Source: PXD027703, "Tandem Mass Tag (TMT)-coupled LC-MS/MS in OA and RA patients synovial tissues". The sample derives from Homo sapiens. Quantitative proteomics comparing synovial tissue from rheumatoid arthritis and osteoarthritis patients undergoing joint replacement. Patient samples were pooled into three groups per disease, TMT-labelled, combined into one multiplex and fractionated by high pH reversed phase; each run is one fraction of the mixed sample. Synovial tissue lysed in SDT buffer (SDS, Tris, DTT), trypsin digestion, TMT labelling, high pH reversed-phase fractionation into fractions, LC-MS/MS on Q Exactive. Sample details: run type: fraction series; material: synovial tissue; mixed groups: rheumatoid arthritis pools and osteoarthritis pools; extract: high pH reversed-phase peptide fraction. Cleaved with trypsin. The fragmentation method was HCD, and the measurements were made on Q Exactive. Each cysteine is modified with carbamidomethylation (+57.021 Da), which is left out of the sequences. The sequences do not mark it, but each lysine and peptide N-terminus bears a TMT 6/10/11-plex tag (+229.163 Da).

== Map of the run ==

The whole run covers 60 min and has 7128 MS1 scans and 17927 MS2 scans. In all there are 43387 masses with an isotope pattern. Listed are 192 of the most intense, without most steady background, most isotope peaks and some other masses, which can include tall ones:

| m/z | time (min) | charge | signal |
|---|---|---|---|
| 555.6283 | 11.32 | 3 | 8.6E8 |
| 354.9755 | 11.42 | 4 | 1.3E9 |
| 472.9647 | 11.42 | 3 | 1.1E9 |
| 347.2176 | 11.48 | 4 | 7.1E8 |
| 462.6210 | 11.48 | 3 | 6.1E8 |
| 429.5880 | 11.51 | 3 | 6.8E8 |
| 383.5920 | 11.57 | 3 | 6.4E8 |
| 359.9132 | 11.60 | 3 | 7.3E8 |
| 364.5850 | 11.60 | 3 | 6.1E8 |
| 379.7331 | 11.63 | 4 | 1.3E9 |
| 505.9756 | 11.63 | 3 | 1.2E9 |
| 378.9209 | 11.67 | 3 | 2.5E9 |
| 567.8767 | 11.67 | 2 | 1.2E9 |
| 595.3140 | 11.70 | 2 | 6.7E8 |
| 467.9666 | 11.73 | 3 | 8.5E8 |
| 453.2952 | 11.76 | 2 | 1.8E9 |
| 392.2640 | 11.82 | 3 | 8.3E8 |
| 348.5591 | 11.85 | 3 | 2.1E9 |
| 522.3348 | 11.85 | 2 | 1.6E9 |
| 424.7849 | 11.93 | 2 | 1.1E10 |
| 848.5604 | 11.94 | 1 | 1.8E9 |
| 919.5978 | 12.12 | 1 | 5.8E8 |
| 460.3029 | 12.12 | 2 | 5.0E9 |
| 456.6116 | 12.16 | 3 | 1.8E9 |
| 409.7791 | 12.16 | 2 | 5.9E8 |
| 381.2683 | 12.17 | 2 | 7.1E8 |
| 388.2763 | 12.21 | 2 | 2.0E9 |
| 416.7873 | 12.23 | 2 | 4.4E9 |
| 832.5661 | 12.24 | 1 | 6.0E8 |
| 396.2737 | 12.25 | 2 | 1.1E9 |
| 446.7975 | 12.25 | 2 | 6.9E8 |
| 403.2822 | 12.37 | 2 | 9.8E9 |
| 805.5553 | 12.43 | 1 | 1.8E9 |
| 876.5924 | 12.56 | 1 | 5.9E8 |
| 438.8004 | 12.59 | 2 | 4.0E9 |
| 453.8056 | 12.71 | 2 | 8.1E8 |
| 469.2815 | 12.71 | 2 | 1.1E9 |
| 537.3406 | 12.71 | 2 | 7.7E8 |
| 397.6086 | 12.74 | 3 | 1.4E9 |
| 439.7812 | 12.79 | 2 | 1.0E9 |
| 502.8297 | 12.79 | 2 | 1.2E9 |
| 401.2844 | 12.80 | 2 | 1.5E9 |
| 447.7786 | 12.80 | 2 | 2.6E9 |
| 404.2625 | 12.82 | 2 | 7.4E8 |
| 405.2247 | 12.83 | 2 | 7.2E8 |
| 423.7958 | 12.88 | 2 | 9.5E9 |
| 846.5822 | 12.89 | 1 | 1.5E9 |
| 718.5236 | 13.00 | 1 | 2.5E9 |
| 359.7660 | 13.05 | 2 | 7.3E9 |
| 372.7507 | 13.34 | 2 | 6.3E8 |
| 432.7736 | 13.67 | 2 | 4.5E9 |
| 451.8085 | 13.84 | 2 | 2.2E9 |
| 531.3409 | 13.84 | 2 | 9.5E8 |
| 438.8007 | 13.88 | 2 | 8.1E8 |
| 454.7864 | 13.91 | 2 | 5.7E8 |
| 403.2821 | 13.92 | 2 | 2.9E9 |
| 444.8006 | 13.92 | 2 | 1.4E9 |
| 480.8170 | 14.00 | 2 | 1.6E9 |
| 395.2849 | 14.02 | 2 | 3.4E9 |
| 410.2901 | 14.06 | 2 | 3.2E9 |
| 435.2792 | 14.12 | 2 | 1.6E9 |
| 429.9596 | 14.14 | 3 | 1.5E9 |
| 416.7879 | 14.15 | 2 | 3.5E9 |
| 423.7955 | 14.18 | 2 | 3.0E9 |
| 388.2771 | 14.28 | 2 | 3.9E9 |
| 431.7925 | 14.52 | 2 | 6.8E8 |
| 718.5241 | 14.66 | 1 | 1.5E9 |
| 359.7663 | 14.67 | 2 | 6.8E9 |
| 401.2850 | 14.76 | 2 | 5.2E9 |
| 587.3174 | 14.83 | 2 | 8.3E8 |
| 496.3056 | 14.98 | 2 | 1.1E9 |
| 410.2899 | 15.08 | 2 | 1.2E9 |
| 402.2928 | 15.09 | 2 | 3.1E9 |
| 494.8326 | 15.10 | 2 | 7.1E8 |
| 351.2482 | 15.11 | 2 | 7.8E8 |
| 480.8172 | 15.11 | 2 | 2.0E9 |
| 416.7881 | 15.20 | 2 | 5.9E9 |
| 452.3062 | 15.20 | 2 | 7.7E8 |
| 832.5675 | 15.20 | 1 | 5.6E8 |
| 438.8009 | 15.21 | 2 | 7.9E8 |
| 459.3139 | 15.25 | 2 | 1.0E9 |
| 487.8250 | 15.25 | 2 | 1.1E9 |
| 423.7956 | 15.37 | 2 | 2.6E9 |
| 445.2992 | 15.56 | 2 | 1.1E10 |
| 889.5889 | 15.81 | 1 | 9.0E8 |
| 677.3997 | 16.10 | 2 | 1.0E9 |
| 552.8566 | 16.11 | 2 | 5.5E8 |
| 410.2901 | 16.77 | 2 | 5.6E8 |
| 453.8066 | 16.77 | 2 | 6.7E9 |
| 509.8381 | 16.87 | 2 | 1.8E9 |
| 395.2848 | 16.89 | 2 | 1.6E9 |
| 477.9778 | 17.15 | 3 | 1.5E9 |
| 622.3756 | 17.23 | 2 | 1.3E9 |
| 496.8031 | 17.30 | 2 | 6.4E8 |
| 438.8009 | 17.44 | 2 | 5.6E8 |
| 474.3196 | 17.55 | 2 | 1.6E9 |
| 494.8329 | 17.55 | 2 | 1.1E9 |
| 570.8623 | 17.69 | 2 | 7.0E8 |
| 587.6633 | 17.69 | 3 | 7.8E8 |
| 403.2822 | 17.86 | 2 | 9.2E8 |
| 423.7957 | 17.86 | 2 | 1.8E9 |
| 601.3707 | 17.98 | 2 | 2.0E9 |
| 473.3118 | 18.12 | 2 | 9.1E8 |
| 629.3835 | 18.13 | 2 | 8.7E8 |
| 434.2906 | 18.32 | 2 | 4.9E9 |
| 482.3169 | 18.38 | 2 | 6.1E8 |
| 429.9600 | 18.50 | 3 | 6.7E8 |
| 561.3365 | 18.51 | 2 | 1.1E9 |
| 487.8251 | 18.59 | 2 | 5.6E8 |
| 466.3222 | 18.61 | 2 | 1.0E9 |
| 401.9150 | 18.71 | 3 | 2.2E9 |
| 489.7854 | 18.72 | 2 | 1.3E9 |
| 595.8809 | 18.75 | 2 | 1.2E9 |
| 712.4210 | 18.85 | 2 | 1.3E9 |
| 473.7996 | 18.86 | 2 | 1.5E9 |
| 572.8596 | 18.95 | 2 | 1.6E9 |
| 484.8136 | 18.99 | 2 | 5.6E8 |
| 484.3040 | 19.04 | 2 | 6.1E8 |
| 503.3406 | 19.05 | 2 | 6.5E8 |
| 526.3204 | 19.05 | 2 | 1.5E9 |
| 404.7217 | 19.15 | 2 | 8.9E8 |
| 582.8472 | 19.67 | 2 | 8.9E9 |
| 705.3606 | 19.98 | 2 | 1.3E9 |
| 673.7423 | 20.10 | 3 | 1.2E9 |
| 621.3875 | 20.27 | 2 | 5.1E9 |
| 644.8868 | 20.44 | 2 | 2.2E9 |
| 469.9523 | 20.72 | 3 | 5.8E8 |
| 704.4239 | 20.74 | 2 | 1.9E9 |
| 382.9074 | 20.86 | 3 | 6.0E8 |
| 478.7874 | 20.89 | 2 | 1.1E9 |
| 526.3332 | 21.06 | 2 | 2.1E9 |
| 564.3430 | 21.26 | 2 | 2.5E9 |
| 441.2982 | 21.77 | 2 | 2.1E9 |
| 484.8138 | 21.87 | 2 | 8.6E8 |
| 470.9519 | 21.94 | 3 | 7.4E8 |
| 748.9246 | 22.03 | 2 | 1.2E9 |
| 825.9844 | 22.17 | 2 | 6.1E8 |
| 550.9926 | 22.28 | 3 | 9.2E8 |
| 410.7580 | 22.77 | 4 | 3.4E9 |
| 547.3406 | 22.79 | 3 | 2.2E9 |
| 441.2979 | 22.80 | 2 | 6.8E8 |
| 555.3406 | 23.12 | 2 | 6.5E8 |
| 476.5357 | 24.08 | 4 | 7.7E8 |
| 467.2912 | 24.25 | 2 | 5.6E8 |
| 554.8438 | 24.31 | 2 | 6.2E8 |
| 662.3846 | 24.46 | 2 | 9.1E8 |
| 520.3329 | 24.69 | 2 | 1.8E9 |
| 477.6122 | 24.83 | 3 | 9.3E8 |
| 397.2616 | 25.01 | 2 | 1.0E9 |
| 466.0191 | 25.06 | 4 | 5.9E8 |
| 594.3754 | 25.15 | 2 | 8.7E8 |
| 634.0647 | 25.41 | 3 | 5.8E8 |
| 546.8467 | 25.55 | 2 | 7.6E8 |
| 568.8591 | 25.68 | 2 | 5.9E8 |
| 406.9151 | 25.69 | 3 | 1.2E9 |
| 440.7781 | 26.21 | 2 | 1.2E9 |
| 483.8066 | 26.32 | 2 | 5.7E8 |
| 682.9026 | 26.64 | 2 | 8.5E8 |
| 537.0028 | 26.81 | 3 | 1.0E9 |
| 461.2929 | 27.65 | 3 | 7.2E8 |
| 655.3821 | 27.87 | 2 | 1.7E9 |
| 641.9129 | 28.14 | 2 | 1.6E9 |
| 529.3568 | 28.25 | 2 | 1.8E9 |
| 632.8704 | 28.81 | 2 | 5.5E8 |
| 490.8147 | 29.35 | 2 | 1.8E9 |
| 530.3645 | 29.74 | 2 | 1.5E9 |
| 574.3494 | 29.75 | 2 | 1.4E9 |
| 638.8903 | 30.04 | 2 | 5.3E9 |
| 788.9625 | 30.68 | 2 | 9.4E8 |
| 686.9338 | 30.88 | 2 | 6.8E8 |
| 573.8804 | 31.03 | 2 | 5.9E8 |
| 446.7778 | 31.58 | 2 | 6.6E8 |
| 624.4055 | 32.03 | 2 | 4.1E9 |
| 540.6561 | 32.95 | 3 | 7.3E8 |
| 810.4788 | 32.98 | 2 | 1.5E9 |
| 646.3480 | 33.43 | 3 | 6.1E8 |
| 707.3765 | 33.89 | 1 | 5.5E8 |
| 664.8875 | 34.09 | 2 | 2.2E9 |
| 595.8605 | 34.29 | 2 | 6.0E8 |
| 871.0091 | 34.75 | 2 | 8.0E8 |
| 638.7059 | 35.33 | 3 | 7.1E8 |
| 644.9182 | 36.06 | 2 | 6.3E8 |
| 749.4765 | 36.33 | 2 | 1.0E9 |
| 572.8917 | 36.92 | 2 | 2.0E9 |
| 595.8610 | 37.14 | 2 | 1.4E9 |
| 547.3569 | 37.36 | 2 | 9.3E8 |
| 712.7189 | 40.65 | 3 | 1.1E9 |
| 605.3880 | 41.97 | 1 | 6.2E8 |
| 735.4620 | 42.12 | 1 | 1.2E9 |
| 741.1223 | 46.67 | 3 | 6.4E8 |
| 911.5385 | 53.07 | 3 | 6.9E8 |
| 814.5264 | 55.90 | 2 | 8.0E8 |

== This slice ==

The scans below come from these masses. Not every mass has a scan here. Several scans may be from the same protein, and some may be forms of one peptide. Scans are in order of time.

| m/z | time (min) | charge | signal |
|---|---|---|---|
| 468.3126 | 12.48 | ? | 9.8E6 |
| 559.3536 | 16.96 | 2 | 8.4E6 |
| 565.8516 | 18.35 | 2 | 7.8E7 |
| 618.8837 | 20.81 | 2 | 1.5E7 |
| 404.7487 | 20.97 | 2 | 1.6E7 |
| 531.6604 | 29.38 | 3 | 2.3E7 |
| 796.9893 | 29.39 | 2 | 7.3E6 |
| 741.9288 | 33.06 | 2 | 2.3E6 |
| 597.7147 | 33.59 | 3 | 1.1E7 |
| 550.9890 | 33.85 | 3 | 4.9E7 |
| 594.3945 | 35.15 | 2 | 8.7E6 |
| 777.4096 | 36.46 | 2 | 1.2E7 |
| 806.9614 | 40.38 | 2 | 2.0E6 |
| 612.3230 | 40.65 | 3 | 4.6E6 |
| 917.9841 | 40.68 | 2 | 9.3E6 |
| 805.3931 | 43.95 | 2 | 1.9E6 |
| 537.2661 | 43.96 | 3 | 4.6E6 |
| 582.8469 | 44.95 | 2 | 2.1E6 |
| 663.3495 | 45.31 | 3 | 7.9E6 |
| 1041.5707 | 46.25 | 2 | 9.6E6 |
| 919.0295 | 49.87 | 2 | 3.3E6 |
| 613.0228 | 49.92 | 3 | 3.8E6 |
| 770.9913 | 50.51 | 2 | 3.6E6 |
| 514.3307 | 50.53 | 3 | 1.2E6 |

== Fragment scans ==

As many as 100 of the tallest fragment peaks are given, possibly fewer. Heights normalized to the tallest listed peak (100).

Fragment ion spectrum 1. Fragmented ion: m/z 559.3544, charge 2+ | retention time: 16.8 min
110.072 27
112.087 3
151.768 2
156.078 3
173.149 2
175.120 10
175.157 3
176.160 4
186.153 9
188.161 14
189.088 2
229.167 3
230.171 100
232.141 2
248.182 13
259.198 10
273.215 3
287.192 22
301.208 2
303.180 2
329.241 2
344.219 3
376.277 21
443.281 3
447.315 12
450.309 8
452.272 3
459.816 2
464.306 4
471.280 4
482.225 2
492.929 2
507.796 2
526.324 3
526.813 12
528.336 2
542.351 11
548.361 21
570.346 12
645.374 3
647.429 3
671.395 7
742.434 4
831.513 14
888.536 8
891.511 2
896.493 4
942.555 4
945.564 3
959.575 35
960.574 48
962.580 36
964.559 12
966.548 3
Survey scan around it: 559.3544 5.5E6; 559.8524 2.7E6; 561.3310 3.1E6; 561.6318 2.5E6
Peak assignments: y1 (376.277), y2 (447.315), y3 (548.361), y4 (647.429), y6 (831.513), b1 (287.192), b3 (471.280), b4 (570.346), b5 (671.395), b6 (742.434), a1 (259.198), a3 (443.281), a4 (542.351), whole tag (230.171)
Putative peptide: GPSVTAK
Probability: 0.98
Protein: Peptidyl-prolyl cis-trans isomerase C (PPIC, P45877)

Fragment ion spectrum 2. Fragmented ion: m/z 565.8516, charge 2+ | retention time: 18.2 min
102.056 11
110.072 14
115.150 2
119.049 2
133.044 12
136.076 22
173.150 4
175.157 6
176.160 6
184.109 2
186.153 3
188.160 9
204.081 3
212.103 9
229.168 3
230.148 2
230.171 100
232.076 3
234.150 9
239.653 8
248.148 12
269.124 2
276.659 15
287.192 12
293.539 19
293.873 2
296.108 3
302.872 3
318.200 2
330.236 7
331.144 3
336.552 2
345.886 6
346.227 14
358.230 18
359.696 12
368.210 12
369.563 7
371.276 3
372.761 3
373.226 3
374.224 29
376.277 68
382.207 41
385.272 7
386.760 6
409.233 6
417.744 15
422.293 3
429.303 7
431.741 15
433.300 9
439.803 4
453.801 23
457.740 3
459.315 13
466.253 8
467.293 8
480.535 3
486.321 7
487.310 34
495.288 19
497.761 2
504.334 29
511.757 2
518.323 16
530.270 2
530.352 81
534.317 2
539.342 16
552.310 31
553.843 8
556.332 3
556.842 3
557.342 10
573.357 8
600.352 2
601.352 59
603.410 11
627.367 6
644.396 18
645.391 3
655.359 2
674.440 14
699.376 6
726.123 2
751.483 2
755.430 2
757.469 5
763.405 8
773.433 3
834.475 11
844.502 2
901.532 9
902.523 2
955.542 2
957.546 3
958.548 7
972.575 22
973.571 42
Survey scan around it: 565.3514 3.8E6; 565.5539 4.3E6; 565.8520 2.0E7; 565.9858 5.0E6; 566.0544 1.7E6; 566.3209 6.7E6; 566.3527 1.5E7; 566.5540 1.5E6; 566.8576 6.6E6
Peak assignments: y1 (376.277), y2 (433.300), y3 (530.352), y4 (644.396), b1 (287.192), b2 (374.224), b3 (487.310), b4 (601.352), b6 (755.430), y4-NH3 (627.367), a2 (346.227), a3 (459.315), a4 (573.357), parent-H2O^2 (556.842), parent-NH3^2 (557.342), int. NPG (269.124), int. LNPG (382.207), whole tag (230.171)
Putative peptide: GSLNPGK
Probability: 0.99
Protein: Hexokinase-1 (HK1, P19367) (or a close relative)
Probably mixed in: QHGPNVCAVQK, 3+, precursor 565.99. Ions: b2 (495.288), y2 (504.334), b3 (552.310), y4 (674.440), b5 (763.405), y5 (834.475)

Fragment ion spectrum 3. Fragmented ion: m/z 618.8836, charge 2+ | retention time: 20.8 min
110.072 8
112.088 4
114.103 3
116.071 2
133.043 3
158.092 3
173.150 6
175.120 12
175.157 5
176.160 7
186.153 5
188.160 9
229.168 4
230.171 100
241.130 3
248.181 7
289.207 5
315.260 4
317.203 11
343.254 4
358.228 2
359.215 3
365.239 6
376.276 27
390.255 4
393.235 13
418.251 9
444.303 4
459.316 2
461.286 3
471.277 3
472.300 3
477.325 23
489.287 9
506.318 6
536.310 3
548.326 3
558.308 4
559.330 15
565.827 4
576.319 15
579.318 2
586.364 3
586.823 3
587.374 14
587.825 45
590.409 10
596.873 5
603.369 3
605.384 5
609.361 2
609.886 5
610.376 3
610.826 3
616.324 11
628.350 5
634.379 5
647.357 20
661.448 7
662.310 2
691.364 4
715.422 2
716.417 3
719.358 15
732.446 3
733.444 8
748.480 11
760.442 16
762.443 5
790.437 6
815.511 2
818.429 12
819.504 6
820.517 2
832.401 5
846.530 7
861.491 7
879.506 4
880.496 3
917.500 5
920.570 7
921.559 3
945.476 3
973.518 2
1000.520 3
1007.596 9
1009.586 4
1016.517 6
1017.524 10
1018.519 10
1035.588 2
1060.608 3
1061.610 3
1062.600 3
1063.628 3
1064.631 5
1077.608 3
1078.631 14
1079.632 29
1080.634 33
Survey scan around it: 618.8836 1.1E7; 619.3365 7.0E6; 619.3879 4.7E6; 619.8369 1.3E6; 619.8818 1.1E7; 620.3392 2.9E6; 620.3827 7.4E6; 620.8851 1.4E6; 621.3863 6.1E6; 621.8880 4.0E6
Peak assignments: y1 (376.276), y2 (477.325), y3 (590.409), y4 (661.448), y5 (748.480), y7 (920.570), b1 (317.203), b2 (418.251), b3 (489.287), b4 (576.319), b5 (647.357), b6 (760.442), b7 (861.491), y2-H2O (459.316), b3-H2O (471.277), b4-H2O (558.308), a1 (289.207), a2 (390.255), a4 (548.326), a6 (732.446), parent-NH3^2 (610.376), whole tag (230.171)
Putative peptide: STASALTK
Probability: 0.99
Protein: E3 ubiquitin-protein ligase HUWE1 (HUWE1, Q7Z6Z7)

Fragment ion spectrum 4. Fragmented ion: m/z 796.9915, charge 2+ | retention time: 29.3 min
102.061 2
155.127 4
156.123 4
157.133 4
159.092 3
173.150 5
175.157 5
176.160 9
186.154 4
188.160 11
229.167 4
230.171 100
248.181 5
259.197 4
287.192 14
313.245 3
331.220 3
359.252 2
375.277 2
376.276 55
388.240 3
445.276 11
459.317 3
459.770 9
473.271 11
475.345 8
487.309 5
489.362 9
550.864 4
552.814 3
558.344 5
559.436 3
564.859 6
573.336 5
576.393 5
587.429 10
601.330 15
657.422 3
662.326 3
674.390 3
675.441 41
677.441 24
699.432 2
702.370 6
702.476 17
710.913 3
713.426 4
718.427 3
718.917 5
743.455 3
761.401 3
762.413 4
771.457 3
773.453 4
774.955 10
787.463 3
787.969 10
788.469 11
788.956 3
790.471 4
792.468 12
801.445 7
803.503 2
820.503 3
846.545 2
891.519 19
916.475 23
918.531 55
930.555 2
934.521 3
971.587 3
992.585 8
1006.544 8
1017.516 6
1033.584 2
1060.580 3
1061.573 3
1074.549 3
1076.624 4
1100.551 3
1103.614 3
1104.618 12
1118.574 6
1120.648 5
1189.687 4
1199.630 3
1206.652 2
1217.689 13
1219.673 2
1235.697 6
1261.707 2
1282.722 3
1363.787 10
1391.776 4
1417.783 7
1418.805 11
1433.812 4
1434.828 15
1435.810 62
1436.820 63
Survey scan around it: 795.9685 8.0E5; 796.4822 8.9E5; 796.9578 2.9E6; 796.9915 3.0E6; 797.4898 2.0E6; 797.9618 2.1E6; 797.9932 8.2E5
Peak assignments: y1 (376.276), y2 (489.362), y3 (675.441), y4 (790.471), y5 (891.519), y6 (1006.544), b1 (587.429), b3 (803.503), b4 (918.531), b4^2 (459.770), b5 (1104.618), b5^2 (552.814), b6 (1217.689), y1-NH3 (359.252), y4-NH3 (773.453), a1 (559.436), a5 (1076.624), parent-NH3^2 (788.469), immonium W (159.092), whole tag (230.171)
Putative peptide: KDTDWLK
Probability: 0.90
Protein: Collectin-12 (COLEC12, Q5KU26)

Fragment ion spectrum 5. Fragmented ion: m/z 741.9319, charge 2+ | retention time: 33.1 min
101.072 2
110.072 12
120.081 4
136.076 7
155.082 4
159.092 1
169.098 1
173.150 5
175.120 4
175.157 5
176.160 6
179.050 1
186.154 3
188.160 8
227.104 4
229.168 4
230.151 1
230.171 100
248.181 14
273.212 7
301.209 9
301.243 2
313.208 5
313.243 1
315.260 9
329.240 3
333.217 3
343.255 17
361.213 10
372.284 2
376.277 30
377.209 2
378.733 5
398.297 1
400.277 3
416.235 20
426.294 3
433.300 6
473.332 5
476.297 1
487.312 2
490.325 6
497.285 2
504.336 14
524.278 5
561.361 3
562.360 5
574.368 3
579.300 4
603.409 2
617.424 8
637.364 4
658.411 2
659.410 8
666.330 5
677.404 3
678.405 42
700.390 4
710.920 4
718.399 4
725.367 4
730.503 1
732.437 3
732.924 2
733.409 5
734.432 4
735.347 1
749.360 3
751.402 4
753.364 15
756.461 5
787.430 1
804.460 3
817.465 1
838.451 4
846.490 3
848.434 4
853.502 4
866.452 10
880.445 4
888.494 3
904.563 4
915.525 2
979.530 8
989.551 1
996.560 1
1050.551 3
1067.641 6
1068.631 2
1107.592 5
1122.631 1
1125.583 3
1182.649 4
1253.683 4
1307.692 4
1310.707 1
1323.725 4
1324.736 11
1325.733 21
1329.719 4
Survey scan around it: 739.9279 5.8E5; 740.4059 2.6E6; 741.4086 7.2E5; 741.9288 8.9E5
Peak assignments: y1 (376.277), y2 (504.336), y3 (617.424), y4 (730.503), y6 (904.563), y7 (1067.641), y8 (1182.649), b1 (301.209), b2 (416.235), b3 (579.300), b4 (666.330), b5 (753.364), b6 (866.452), b7 (979.530), b8 (1107.592), y2-NH3 (487.312), b5-H2O (735.347), b6-H2O (848.434), a1 (273.212), a5 (725.367), a6 (838.451), parent-H2O^2 (732.924), immonium Q (101.072), immonium Y (136.076), whole tag (230.171)
Putative peptide: ADYSSILQK
Probability: 0.99
Protein: Formin-binding protein 1 (FNBP1, Q96RU3)

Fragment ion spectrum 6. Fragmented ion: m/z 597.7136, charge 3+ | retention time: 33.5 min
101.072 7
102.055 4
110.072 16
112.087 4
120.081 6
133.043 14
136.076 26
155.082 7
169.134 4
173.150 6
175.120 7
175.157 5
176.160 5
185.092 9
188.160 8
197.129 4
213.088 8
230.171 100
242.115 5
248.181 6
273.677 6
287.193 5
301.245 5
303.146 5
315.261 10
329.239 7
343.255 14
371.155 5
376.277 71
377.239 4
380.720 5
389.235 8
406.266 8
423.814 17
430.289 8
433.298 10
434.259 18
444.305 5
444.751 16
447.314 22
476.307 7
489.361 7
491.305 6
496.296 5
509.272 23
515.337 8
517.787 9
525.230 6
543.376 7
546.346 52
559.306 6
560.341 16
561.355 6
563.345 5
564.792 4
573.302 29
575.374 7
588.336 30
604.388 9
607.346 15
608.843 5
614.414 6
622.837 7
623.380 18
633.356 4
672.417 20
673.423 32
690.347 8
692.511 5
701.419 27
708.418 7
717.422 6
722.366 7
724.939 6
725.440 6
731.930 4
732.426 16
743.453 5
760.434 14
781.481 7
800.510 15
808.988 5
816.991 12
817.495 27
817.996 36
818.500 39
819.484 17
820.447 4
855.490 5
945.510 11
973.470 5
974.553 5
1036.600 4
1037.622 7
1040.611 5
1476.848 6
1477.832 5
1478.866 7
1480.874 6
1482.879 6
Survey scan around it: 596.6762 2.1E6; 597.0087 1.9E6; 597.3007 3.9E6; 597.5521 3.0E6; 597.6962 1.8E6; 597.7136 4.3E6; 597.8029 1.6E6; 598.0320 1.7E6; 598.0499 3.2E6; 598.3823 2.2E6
Peak assignments: y1 (376.277), y3^2 (423.814), y9^2 (724.939), b1 (343.255), b2 (444.305), b3 (515.337), b4 (614.414), b5 (743.453), b7 (945.510), b9^2 (708.418), b5-H2O (725.440), a1 (315.261), immonium E (102.055), whole tag (230.171)
Putative peptide: LTAVESDLKK
Probability: 0.90
Protein: Collectin-12 (COLEC12, Q5KU26)

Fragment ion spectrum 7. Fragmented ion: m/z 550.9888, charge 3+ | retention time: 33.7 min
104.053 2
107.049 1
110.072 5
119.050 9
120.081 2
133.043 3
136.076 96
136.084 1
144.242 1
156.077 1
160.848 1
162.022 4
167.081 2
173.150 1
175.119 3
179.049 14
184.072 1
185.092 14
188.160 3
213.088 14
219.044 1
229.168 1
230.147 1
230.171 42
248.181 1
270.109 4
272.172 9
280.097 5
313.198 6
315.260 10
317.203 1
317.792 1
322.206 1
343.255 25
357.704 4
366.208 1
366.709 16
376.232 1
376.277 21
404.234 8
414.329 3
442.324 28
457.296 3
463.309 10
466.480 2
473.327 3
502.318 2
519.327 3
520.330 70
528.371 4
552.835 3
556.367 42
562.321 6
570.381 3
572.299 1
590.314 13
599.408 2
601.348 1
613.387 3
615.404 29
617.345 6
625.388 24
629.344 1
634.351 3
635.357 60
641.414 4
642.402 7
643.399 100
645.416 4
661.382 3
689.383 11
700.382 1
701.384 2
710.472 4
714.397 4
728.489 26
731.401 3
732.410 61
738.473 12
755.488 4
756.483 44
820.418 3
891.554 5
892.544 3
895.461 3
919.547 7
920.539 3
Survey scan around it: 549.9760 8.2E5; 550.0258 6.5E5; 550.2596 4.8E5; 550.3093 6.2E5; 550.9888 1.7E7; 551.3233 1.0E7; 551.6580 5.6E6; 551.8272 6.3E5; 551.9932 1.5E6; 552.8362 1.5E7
Peak assignments: no assignments
Putative peptide: unidentified

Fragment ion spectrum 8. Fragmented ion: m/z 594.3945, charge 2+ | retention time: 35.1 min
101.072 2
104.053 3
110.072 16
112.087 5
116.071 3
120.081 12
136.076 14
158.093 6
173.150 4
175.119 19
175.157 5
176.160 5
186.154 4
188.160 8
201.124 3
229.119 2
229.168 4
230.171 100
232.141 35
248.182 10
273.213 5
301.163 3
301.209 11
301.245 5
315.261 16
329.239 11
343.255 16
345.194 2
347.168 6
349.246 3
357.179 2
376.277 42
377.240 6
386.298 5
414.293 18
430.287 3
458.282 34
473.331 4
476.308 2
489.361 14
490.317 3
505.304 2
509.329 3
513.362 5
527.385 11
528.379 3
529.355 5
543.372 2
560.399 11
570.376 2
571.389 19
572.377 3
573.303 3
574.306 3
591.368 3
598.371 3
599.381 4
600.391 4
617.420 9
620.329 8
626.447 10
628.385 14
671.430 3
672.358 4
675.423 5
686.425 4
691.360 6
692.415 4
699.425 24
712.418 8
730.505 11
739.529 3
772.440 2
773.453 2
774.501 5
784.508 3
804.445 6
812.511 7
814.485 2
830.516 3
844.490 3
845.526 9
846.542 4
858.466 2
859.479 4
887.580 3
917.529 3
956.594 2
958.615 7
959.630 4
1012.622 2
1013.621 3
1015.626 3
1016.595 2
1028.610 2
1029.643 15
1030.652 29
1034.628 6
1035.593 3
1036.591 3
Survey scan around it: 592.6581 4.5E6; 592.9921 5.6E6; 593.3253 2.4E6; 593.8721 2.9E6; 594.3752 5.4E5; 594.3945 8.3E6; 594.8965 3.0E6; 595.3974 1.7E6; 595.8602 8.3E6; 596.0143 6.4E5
Peak assignments: y1 (376.277), y2 (489.361), y3 (560.399), y4 (675.423), y5 (774.501), y6 (887.580), b1 (301.209), b2 (414.293), b3 (513.362), b4 (628.385), b5 (699.425), b6 (812.511), y3-NH3 (543.372), a1 (273.213), a2 (386.298), a4 (600.391), a5 (671.430), whole tag (230.171)
Putative peptide: ALVDALK
Probability: 0.95
Protein: Antiviral innate immune response receptor RIG-I (RIGI, O95786) (or a close relative)

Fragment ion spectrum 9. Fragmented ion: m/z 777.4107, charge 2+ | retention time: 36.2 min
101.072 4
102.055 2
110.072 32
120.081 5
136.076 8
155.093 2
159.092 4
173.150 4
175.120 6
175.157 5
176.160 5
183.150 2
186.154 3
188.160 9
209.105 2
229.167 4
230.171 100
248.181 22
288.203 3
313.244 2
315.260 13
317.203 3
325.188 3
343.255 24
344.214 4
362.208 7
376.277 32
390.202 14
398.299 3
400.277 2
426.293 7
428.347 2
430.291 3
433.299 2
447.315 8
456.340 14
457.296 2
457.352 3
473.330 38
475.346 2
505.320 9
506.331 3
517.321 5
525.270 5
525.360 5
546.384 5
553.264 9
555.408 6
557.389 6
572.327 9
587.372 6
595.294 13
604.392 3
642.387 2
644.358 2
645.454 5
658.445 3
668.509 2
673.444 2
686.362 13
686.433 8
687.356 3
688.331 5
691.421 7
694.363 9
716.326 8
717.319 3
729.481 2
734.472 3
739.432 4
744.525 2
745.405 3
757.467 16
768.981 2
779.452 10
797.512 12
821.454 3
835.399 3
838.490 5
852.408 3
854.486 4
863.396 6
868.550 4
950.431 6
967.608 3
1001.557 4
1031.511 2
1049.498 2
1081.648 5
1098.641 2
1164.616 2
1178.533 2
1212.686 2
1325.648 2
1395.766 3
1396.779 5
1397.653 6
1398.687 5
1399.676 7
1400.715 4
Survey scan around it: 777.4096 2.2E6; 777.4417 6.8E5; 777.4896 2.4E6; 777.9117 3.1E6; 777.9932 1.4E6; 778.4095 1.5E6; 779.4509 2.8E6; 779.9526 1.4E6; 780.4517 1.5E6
Peak assignments: y1 (376.277), y2 (505.320), y3 (604.392), y4 (691.421), y5 (838.490), y6 (1001.557), y7 (1164.616), b1 (390.202), b2 (553.264), b3 (716.326), b4 (863.396), b5 (950.431), b6 (1049.498), b7 (1178.533), a1 (362.208), a2 (525.270), a3 (688.331), a4 (835.399), immonium E (102.055), immonium F (120.081), immonium Y (136.076), whole tag (230.171)
Putative peptide: CYYFSVEK
Probability: 0.99
Protein: Collectin-12 (COLEC12, Q5KU26)

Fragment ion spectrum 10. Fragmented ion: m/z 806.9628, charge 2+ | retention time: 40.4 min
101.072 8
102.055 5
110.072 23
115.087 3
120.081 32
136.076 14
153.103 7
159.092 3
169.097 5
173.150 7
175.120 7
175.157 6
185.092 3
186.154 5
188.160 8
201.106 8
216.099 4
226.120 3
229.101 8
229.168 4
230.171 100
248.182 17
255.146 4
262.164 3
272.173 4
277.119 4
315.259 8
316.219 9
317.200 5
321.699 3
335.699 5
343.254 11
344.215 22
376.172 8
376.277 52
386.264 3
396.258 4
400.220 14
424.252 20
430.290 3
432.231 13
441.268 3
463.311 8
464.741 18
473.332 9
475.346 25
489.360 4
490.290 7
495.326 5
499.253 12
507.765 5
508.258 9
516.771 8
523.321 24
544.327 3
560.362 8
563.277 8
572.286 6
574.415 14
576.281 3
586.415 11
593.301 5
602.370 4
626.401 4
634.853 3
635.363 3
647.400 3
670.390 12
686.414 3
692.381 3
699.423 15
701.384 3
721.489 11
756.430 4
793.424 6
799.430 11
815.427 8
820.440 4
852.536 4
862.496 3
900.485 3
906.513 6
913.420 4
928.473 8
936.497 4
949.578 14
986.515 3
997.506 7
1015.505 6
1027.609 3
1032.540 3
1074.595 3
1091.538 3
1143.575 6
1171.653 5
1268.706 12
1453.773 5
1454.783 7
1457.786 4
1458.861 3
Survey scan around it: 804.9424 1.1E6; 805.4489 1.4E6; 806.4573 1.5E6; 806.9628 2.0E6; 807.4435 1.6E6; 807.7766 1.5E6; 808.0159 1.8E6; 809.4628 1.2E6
Peak assignments: no assignments
Putative peptide: no peptide assigned

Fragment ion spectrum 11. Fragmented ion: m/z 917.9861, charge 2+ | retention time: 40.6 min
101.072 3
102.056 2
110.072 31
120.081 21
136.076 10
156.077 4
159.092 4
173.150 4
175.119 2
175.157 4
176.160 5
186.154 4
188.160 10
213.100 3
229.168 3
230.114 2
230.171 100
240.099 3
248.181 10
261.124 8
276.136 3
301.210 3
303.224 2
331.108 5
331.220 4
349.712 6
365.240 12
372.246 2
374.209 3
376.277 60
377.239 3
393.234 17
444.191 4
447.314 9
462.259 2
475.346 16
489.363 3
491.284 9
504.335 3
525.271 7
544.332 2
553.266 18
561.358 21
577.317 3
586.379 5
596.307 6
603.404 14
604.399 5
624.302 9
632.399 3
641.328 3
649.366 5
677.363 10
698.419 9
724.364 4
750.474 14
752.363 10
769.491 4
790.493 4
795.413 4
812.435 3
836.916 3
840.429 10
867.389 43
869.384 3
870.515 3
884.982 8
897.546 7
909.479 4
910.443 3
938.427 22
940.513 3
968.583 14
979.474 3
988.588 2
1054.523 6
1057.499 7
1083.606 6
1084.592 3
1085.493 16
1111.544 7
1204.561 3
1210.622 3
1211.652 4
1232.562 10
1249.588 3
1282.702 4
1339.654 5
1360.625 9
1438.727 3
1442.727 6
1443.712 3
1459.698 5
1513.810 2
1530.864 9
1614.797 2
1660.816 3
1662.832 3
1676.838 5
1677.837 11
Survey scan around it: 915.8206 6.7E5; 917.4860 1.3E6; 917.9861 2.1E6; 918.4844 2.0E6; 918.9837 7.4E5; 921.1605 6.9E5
Peak assignments: y1 (376.277), y2 (475.346), y3 (603.404), y4 (750.474), y5 (897.546), y6 (968.583), y7 (1083.606), y9 (1282.702), y10 (1442.727), b1 (393.234), b2 (553.266), b3 (624.302), b4 (752.363), b5 (867.389), b6 (938.427), b7 (1085.493), b8 (1232.562), b9 (1360.625), b10 (1459.698), y3-NH3 (586.379), a1 (365.240), a2 (525.271), a3 (596.307), a4 (724.364), a7 (1057.499), a8 (1204.561), parent-NH3^2 (909.479), int. FQ (276.136), immonium Q (101.072), immonium F (120.081), immonium Y (136.076), whole tag (230.171)
Putative peptide: YCAQDAFFQVK
Probability: 0.99
Protein: Delta(3,5)-Delta(2,4)-dienoyl-CoA isomerase, mitochondrial (ECH1, Q13011)

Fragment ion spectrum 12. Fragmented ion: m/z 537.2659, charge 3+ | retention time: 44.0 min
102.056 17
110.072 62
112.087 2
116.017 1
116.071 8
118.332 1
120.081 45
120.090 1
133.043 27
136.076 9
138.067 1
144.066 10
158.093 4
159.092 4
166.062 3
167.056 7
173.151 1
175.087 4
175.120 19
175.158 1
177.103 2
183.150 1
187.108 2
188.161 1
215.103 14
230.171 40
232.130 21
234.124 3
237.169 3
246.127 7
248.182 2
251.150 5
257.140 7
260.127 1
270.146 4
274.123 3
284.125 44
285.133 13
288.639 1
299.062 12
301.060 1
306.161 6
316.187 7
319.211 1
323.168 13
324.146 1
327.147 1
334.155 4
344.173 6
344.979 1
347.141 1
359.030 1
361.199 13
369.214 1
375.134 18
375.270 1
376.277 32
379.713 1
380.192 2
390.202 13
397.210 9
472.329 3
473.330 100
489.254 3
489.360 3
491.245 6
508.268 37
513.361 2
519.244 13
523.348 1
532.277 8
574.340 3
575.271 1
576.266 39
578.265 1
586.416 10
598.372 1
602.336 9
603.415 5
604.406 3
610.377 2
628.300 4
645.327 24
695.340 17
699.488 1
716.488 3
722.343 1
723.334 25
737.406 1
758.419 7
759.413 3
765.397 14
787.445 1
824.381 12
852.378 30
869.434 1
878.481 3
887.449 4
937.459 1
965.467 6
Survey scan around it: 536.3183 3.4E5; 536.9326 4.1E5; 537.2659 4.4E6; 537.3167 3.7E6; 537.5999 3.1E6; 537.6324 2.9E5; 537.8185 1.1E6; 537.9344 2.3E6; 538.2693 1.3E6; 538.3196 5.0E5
Peak assignments: y1 (175.120), y2 (361.199), y3 (508.268), y4 (645.327), y4^2 (323.168), y5 (758.419), y5^2 (379.713), y6 (887.449), b1 (390.202), b2 (519.244), b3 (576.266), b4 (723.334), b5 (852.378), b6 (965.467), y1-NH3 (158.093), y2-NH3 (344.173), y3-NH3^2 (246.127), y4-NH3 (628.300), a2 (491.245), a4 (695.340), a5 (824.381), int. LH (251.150), int. HF-CO (257.140), int. HF (285.133), int. FW-CO (306.161), int. FW (334.155), int. ELH (380.192), immonium E (102.056), immonium H (110.072), immonium R-NH3 (112.087), immonium F (120.081), immonium C(cam) (133.043), immonium W (159.092), whole tag (230.171)
Putative peptide: CEGFELHFWR
Probability: 0.99
Protein: Testin (TES, Q9UGI8)

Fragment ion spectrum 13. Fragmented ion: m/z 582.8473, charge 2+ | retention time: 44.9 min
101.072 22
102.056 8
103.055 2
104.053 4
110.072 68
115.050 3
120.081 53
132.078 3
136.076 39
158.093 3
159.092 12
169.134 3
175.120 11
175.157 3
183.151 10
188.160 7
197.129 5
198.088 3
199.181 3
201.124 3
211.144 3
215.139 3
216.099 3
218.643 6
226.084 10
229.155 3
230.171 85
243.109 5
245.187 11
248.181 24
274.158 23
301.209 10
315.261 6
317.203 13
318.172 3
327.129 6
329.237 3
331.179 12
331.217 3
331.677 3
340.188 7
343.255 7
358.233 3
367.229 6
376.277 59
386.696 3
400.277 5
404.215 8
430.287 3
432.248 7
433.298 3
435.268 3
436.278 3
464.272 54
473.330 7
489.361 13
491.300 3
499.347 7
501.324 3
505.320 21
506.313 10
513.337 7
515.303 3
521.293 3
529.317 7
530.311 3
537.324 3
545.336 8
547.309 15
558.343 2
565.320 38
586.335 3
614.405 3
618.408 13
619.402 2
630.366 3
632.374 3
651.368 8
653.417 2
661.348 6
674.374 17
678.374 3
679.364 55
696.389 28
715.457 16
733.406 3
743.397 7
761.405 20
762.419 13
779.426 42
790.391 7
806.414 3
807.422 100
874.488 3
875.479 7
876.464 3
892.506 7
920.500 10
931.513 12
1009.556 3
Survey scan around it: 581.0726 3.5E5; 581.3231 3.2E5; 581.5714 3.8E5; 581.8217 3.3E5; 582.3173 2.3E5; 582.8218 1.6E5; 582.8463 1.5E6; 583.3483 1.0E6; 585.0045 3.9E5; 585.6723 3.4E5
Peak assignments: y2 (245.187), b1 (317.203), b2 (464.272), b3 (565.320), b4 (679.364), b5 (807.422), b6 (920.500), b3-H2O (547.309), b4-H2O (661.348), b5-NH3 (790.391), a2 (436.278), a3 (537.324), a4 (651.368), a5 (779.426), a6 (892.506), immonium Q (101.072), immonium F (120.081), whole tag (230.171)
Putative peptide: SFTNQIIL
Probability: 0.60
Protein: Mannose-1-phosphate guanylyltransferase regulatory subunit alpha (GMPPA, Q96IJ6), if the peptide is right

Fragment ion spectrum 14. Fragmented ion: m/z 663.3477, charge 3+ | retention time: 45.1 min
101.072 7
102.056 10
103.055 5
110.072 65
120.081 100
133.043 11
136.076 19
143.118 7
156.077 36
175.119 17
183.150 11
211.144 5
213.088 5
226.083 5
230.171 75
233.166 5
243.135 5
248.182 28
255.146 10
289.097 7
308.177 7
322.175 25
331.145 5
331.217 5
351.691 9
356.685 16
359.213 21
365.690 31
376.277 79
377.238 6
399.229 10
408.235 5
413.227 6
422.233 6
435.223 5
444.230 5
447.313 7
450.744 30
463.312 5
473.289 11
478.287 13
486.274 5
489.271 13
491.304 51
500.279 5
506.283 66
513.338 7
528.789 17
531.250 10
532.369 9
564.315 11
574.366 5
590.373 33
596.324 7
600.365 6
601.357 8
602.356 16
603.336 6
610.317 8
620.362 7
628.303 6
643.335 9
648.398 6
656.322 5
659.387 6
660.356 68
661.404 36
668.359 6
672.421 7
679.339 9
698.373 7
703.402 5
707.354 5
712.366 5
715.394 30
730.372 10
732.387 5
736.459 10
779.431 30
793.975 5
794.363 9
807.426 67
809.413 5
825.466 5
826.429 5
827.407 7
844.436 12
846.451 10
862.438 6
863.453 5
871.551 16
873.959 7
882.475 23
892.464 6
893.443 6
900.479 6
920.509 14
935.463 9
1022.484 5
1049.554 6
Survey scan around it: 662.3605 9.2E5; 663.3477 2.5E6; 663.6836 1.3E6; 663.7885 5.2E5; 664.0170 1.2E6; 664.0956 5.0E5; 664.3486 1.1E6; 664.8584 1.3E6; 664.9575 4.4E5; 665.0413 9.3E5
Peak assignments: y1 (156.077), y2 (255.146), y6 (656.322), b1 (377.238), b2 (506.283), b3^2 (322.175), b4 (730.372), b4^2 (365.690), b5^2 (422.233), b6 (900.479), b6^2 (450.744), b7^2 (500.279), b8^2 (528.789), b9^2 (610.317), b4-H2O (712.366), b4-H2O^2 (356.685), b5-H2O^2 (413.227), b6-H2O (882.475), a2 (478.287), int. AGC (289.097), int. GCL (331.145), immonium E (102.056), immonium H (110.072), immonium F (120.081), immonium C(cam) (133.043), immonium Y (136.076), whole tag (230.171)
Putative peptide: FEHSLGVGYLAGCLVH
Probability: 0.99
Protein: Deoxynucleoside triphosphate triphosphohydrolase SAMHD1 (SAMHD1, Q9Y3Z3)

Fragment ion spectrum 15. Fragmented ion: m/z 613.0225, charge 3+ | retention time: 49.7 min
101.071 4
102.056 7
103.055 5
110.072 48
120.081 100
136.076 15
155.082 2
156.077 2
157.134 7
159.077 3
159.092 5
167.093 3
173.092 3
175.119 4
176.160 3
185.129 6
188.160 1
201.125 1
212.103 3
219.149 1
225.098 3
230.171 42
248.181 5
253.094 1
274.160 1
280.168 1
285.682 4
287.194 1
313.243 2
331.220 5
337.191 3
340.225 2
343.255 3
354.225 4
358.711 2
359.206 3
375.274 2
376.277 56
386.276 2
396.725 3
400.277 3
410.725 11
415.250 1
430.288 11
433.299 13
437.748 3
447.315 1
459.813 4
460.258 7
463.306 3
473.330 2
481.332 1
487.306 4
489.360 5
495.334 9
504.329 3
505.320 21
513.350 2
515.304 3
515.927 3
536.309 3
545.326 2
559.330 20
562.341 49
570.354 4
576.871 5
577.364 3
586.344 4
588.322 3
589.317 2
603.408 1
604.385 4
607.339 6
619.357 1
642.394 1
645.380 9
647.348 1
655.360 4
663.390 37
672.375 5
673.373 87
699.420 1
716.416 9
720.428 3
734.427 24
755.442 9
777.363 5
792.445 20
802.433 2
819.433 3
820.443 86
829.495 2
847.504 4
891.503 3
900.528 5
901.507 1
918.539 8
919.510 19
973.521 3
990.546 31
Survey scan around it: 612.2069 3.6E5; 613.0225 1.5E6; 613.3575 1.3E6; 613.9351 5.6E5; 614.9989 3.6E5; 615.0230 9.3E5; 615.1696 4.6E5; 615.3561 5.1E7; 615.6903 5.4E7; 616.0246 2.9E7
Peak assignments: y1 (376.277), y2 (505.320), y3 (562.341), y4 (663.390), y5 (734.427), y6 (847.504), b1 (331.220), b2 (430.288), b3 (559.330), b4 (673.373), b5 (820.443), b6 (919.510), b7 (990.546), y2-H2O (487.306), y4-H2O (645.380), y5-H2O (716.416), y5-H2O^2 (358.711), y5-NH3^2 (359.206), y6-H2O (829.495), y6-H2O^2 (415.250), b4-H2O (655.360), b5-H2O (802.433), b6-H2O (901.507), b7-NH3 (973.521), a5 (792.445), int. AT-H2O (155.082), int. AL-CO (157.134), int. TG (159.077), int. AT (173.092), int. AL (185.129), immonium E (102.056), immonium F (120.081), whole tag (230.171)
Putative peptide: TVENFVALATGEK
Probability: 0.99
Protein: Peptidyl-prolyl cis-trans isomerase C (PPIC, P45877)

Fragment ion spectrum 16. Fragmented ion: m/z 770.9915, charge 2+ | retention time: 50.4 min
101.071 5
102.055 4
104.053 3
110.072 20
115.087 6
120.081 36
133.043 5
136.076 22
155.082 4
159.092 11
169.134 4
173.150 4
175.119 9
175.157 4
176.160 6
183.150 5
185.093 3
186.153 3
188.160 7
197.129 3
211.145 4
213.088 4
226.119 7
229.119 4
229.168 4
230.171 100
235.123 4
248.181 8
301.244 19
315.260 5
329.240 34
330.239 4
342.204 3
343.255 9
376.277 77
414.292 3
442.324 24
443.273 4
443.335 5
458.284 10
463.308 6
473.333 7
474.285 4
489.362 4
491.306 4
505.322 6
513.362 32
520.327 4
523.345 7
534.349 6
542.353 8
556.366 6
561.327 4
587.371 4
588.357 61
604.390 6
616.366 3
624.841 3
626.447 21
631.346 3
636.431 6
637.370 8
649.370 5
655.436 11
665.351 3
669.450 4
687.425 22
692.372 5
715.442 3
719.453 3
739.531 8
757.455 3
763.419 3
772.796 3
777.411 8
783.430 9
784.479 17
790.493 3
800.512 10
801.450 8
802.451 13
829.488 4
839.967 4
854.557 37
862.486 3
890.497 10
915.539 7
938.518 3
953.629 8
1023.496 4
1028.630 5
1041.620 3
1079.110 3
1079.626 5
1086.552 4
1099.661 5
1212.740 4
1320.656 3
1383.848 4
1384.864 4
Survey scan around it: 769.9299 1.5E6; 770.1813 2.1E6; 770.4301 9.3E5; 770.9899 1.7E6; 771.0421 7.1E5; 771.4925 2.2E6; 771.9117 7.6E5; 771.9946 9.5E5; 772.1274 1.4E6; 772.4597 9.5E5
Peak assignments: y1 (376.277), y2 (491.306), y3 (588.357), y4 (687.425), y5 (802.451), y6 (915.539), y7 (1028.630), y8 (1099.661), y9 (1212.740), b1 (329.240), b2 (442.324), b3 (513.362), b4 (626.447), b5 (739.531), b6 (854.557), b7 (953.629), a1 (301.244), int. LLD (342.204), whole tag (230.171)
Putative peptide: VLALLDVPDK
Probability: 0.99
Protein: Golgi-resident adenosine 3',5'-bisphosphate 3'-phosphatase (BPNT2, Q9NX62)

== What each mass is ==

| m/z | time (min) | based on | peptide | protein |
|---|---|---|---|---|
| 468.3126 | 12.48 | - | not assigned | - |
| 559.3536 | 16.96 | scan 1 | GPSVTAK | PPIC |
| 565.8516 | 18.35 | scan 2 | GSLNPGK | HK1 (or a close relative) |
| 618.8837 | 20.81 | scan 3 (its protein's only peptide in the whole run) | STASALTK | HUWE1 (rests on one peptide) |
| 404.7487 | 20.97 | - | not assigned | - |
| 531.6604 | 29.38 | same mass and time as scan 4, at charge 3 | KDTDWLK | COLEC12 |
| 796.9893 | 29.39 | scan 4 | KDTDWLK | COLEC12 |
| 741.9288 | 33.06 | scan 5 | ADYSSILQK | FNBP1 |
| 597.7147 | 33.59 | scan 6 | LTAVESDLKK | COLEC12 |
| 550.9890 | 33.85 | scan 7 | not assigned | - |
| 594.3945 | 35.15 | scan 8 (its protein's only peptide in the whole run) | ALVDALK | RIGI (or a close relative) (rests on one peptide) |
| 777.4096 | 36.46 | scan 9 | CYYFSVEK | COLEC12 |
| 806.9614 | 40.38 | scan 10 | not assigned | - |
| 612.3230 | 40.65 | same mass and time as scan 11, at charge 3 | YCAQDAFFQVK | ECH1 |
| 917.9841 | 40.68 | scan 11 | YCAQDAFFQVK | ECH1 |
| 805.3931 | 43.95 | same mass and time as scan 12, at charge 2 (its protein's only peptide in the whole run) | CEGFELHFWR | TES (rests on one peptide) |
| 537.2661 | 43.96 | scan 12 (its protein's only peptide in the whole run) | CEGFELHFWR | TES (rests on one peptide) |
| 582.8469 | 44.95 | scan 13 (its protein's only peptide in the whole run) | SFTNQIIL (uncertain) | GMPPA, if the peptide is right (rests on one peptide) |
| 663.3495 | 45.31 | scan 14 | FEHSLGVGYLAGCLVH | SAMHD1 |
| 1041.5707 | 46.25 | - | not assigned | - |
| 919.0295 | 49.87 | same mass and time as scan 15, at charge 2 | TVENFVALATGEK | PPIC |
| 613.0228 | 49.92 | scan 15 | TVENFVALATGEK | PPIC |
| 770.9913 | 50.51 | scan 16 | VLALLDVPDK | BPNT2 |
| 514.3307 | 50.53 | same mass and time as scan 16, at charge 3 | VLALLDVPDK | BPNT2 |

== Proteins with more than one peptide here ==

- Scans 1 and 15: 2 peptides of Peptidyl-prolyl cis-trans isomerase C (PPIC, P45877). These scans cover residues 33-39 and 66-78 of its 212 residues.
- Scans 4, 6 and 9: 3 peptides of Collectin-12 (COLEC12, Q5KU26). These scans cover residues 83-92, 253-259 and 618-625 of its 742 residues.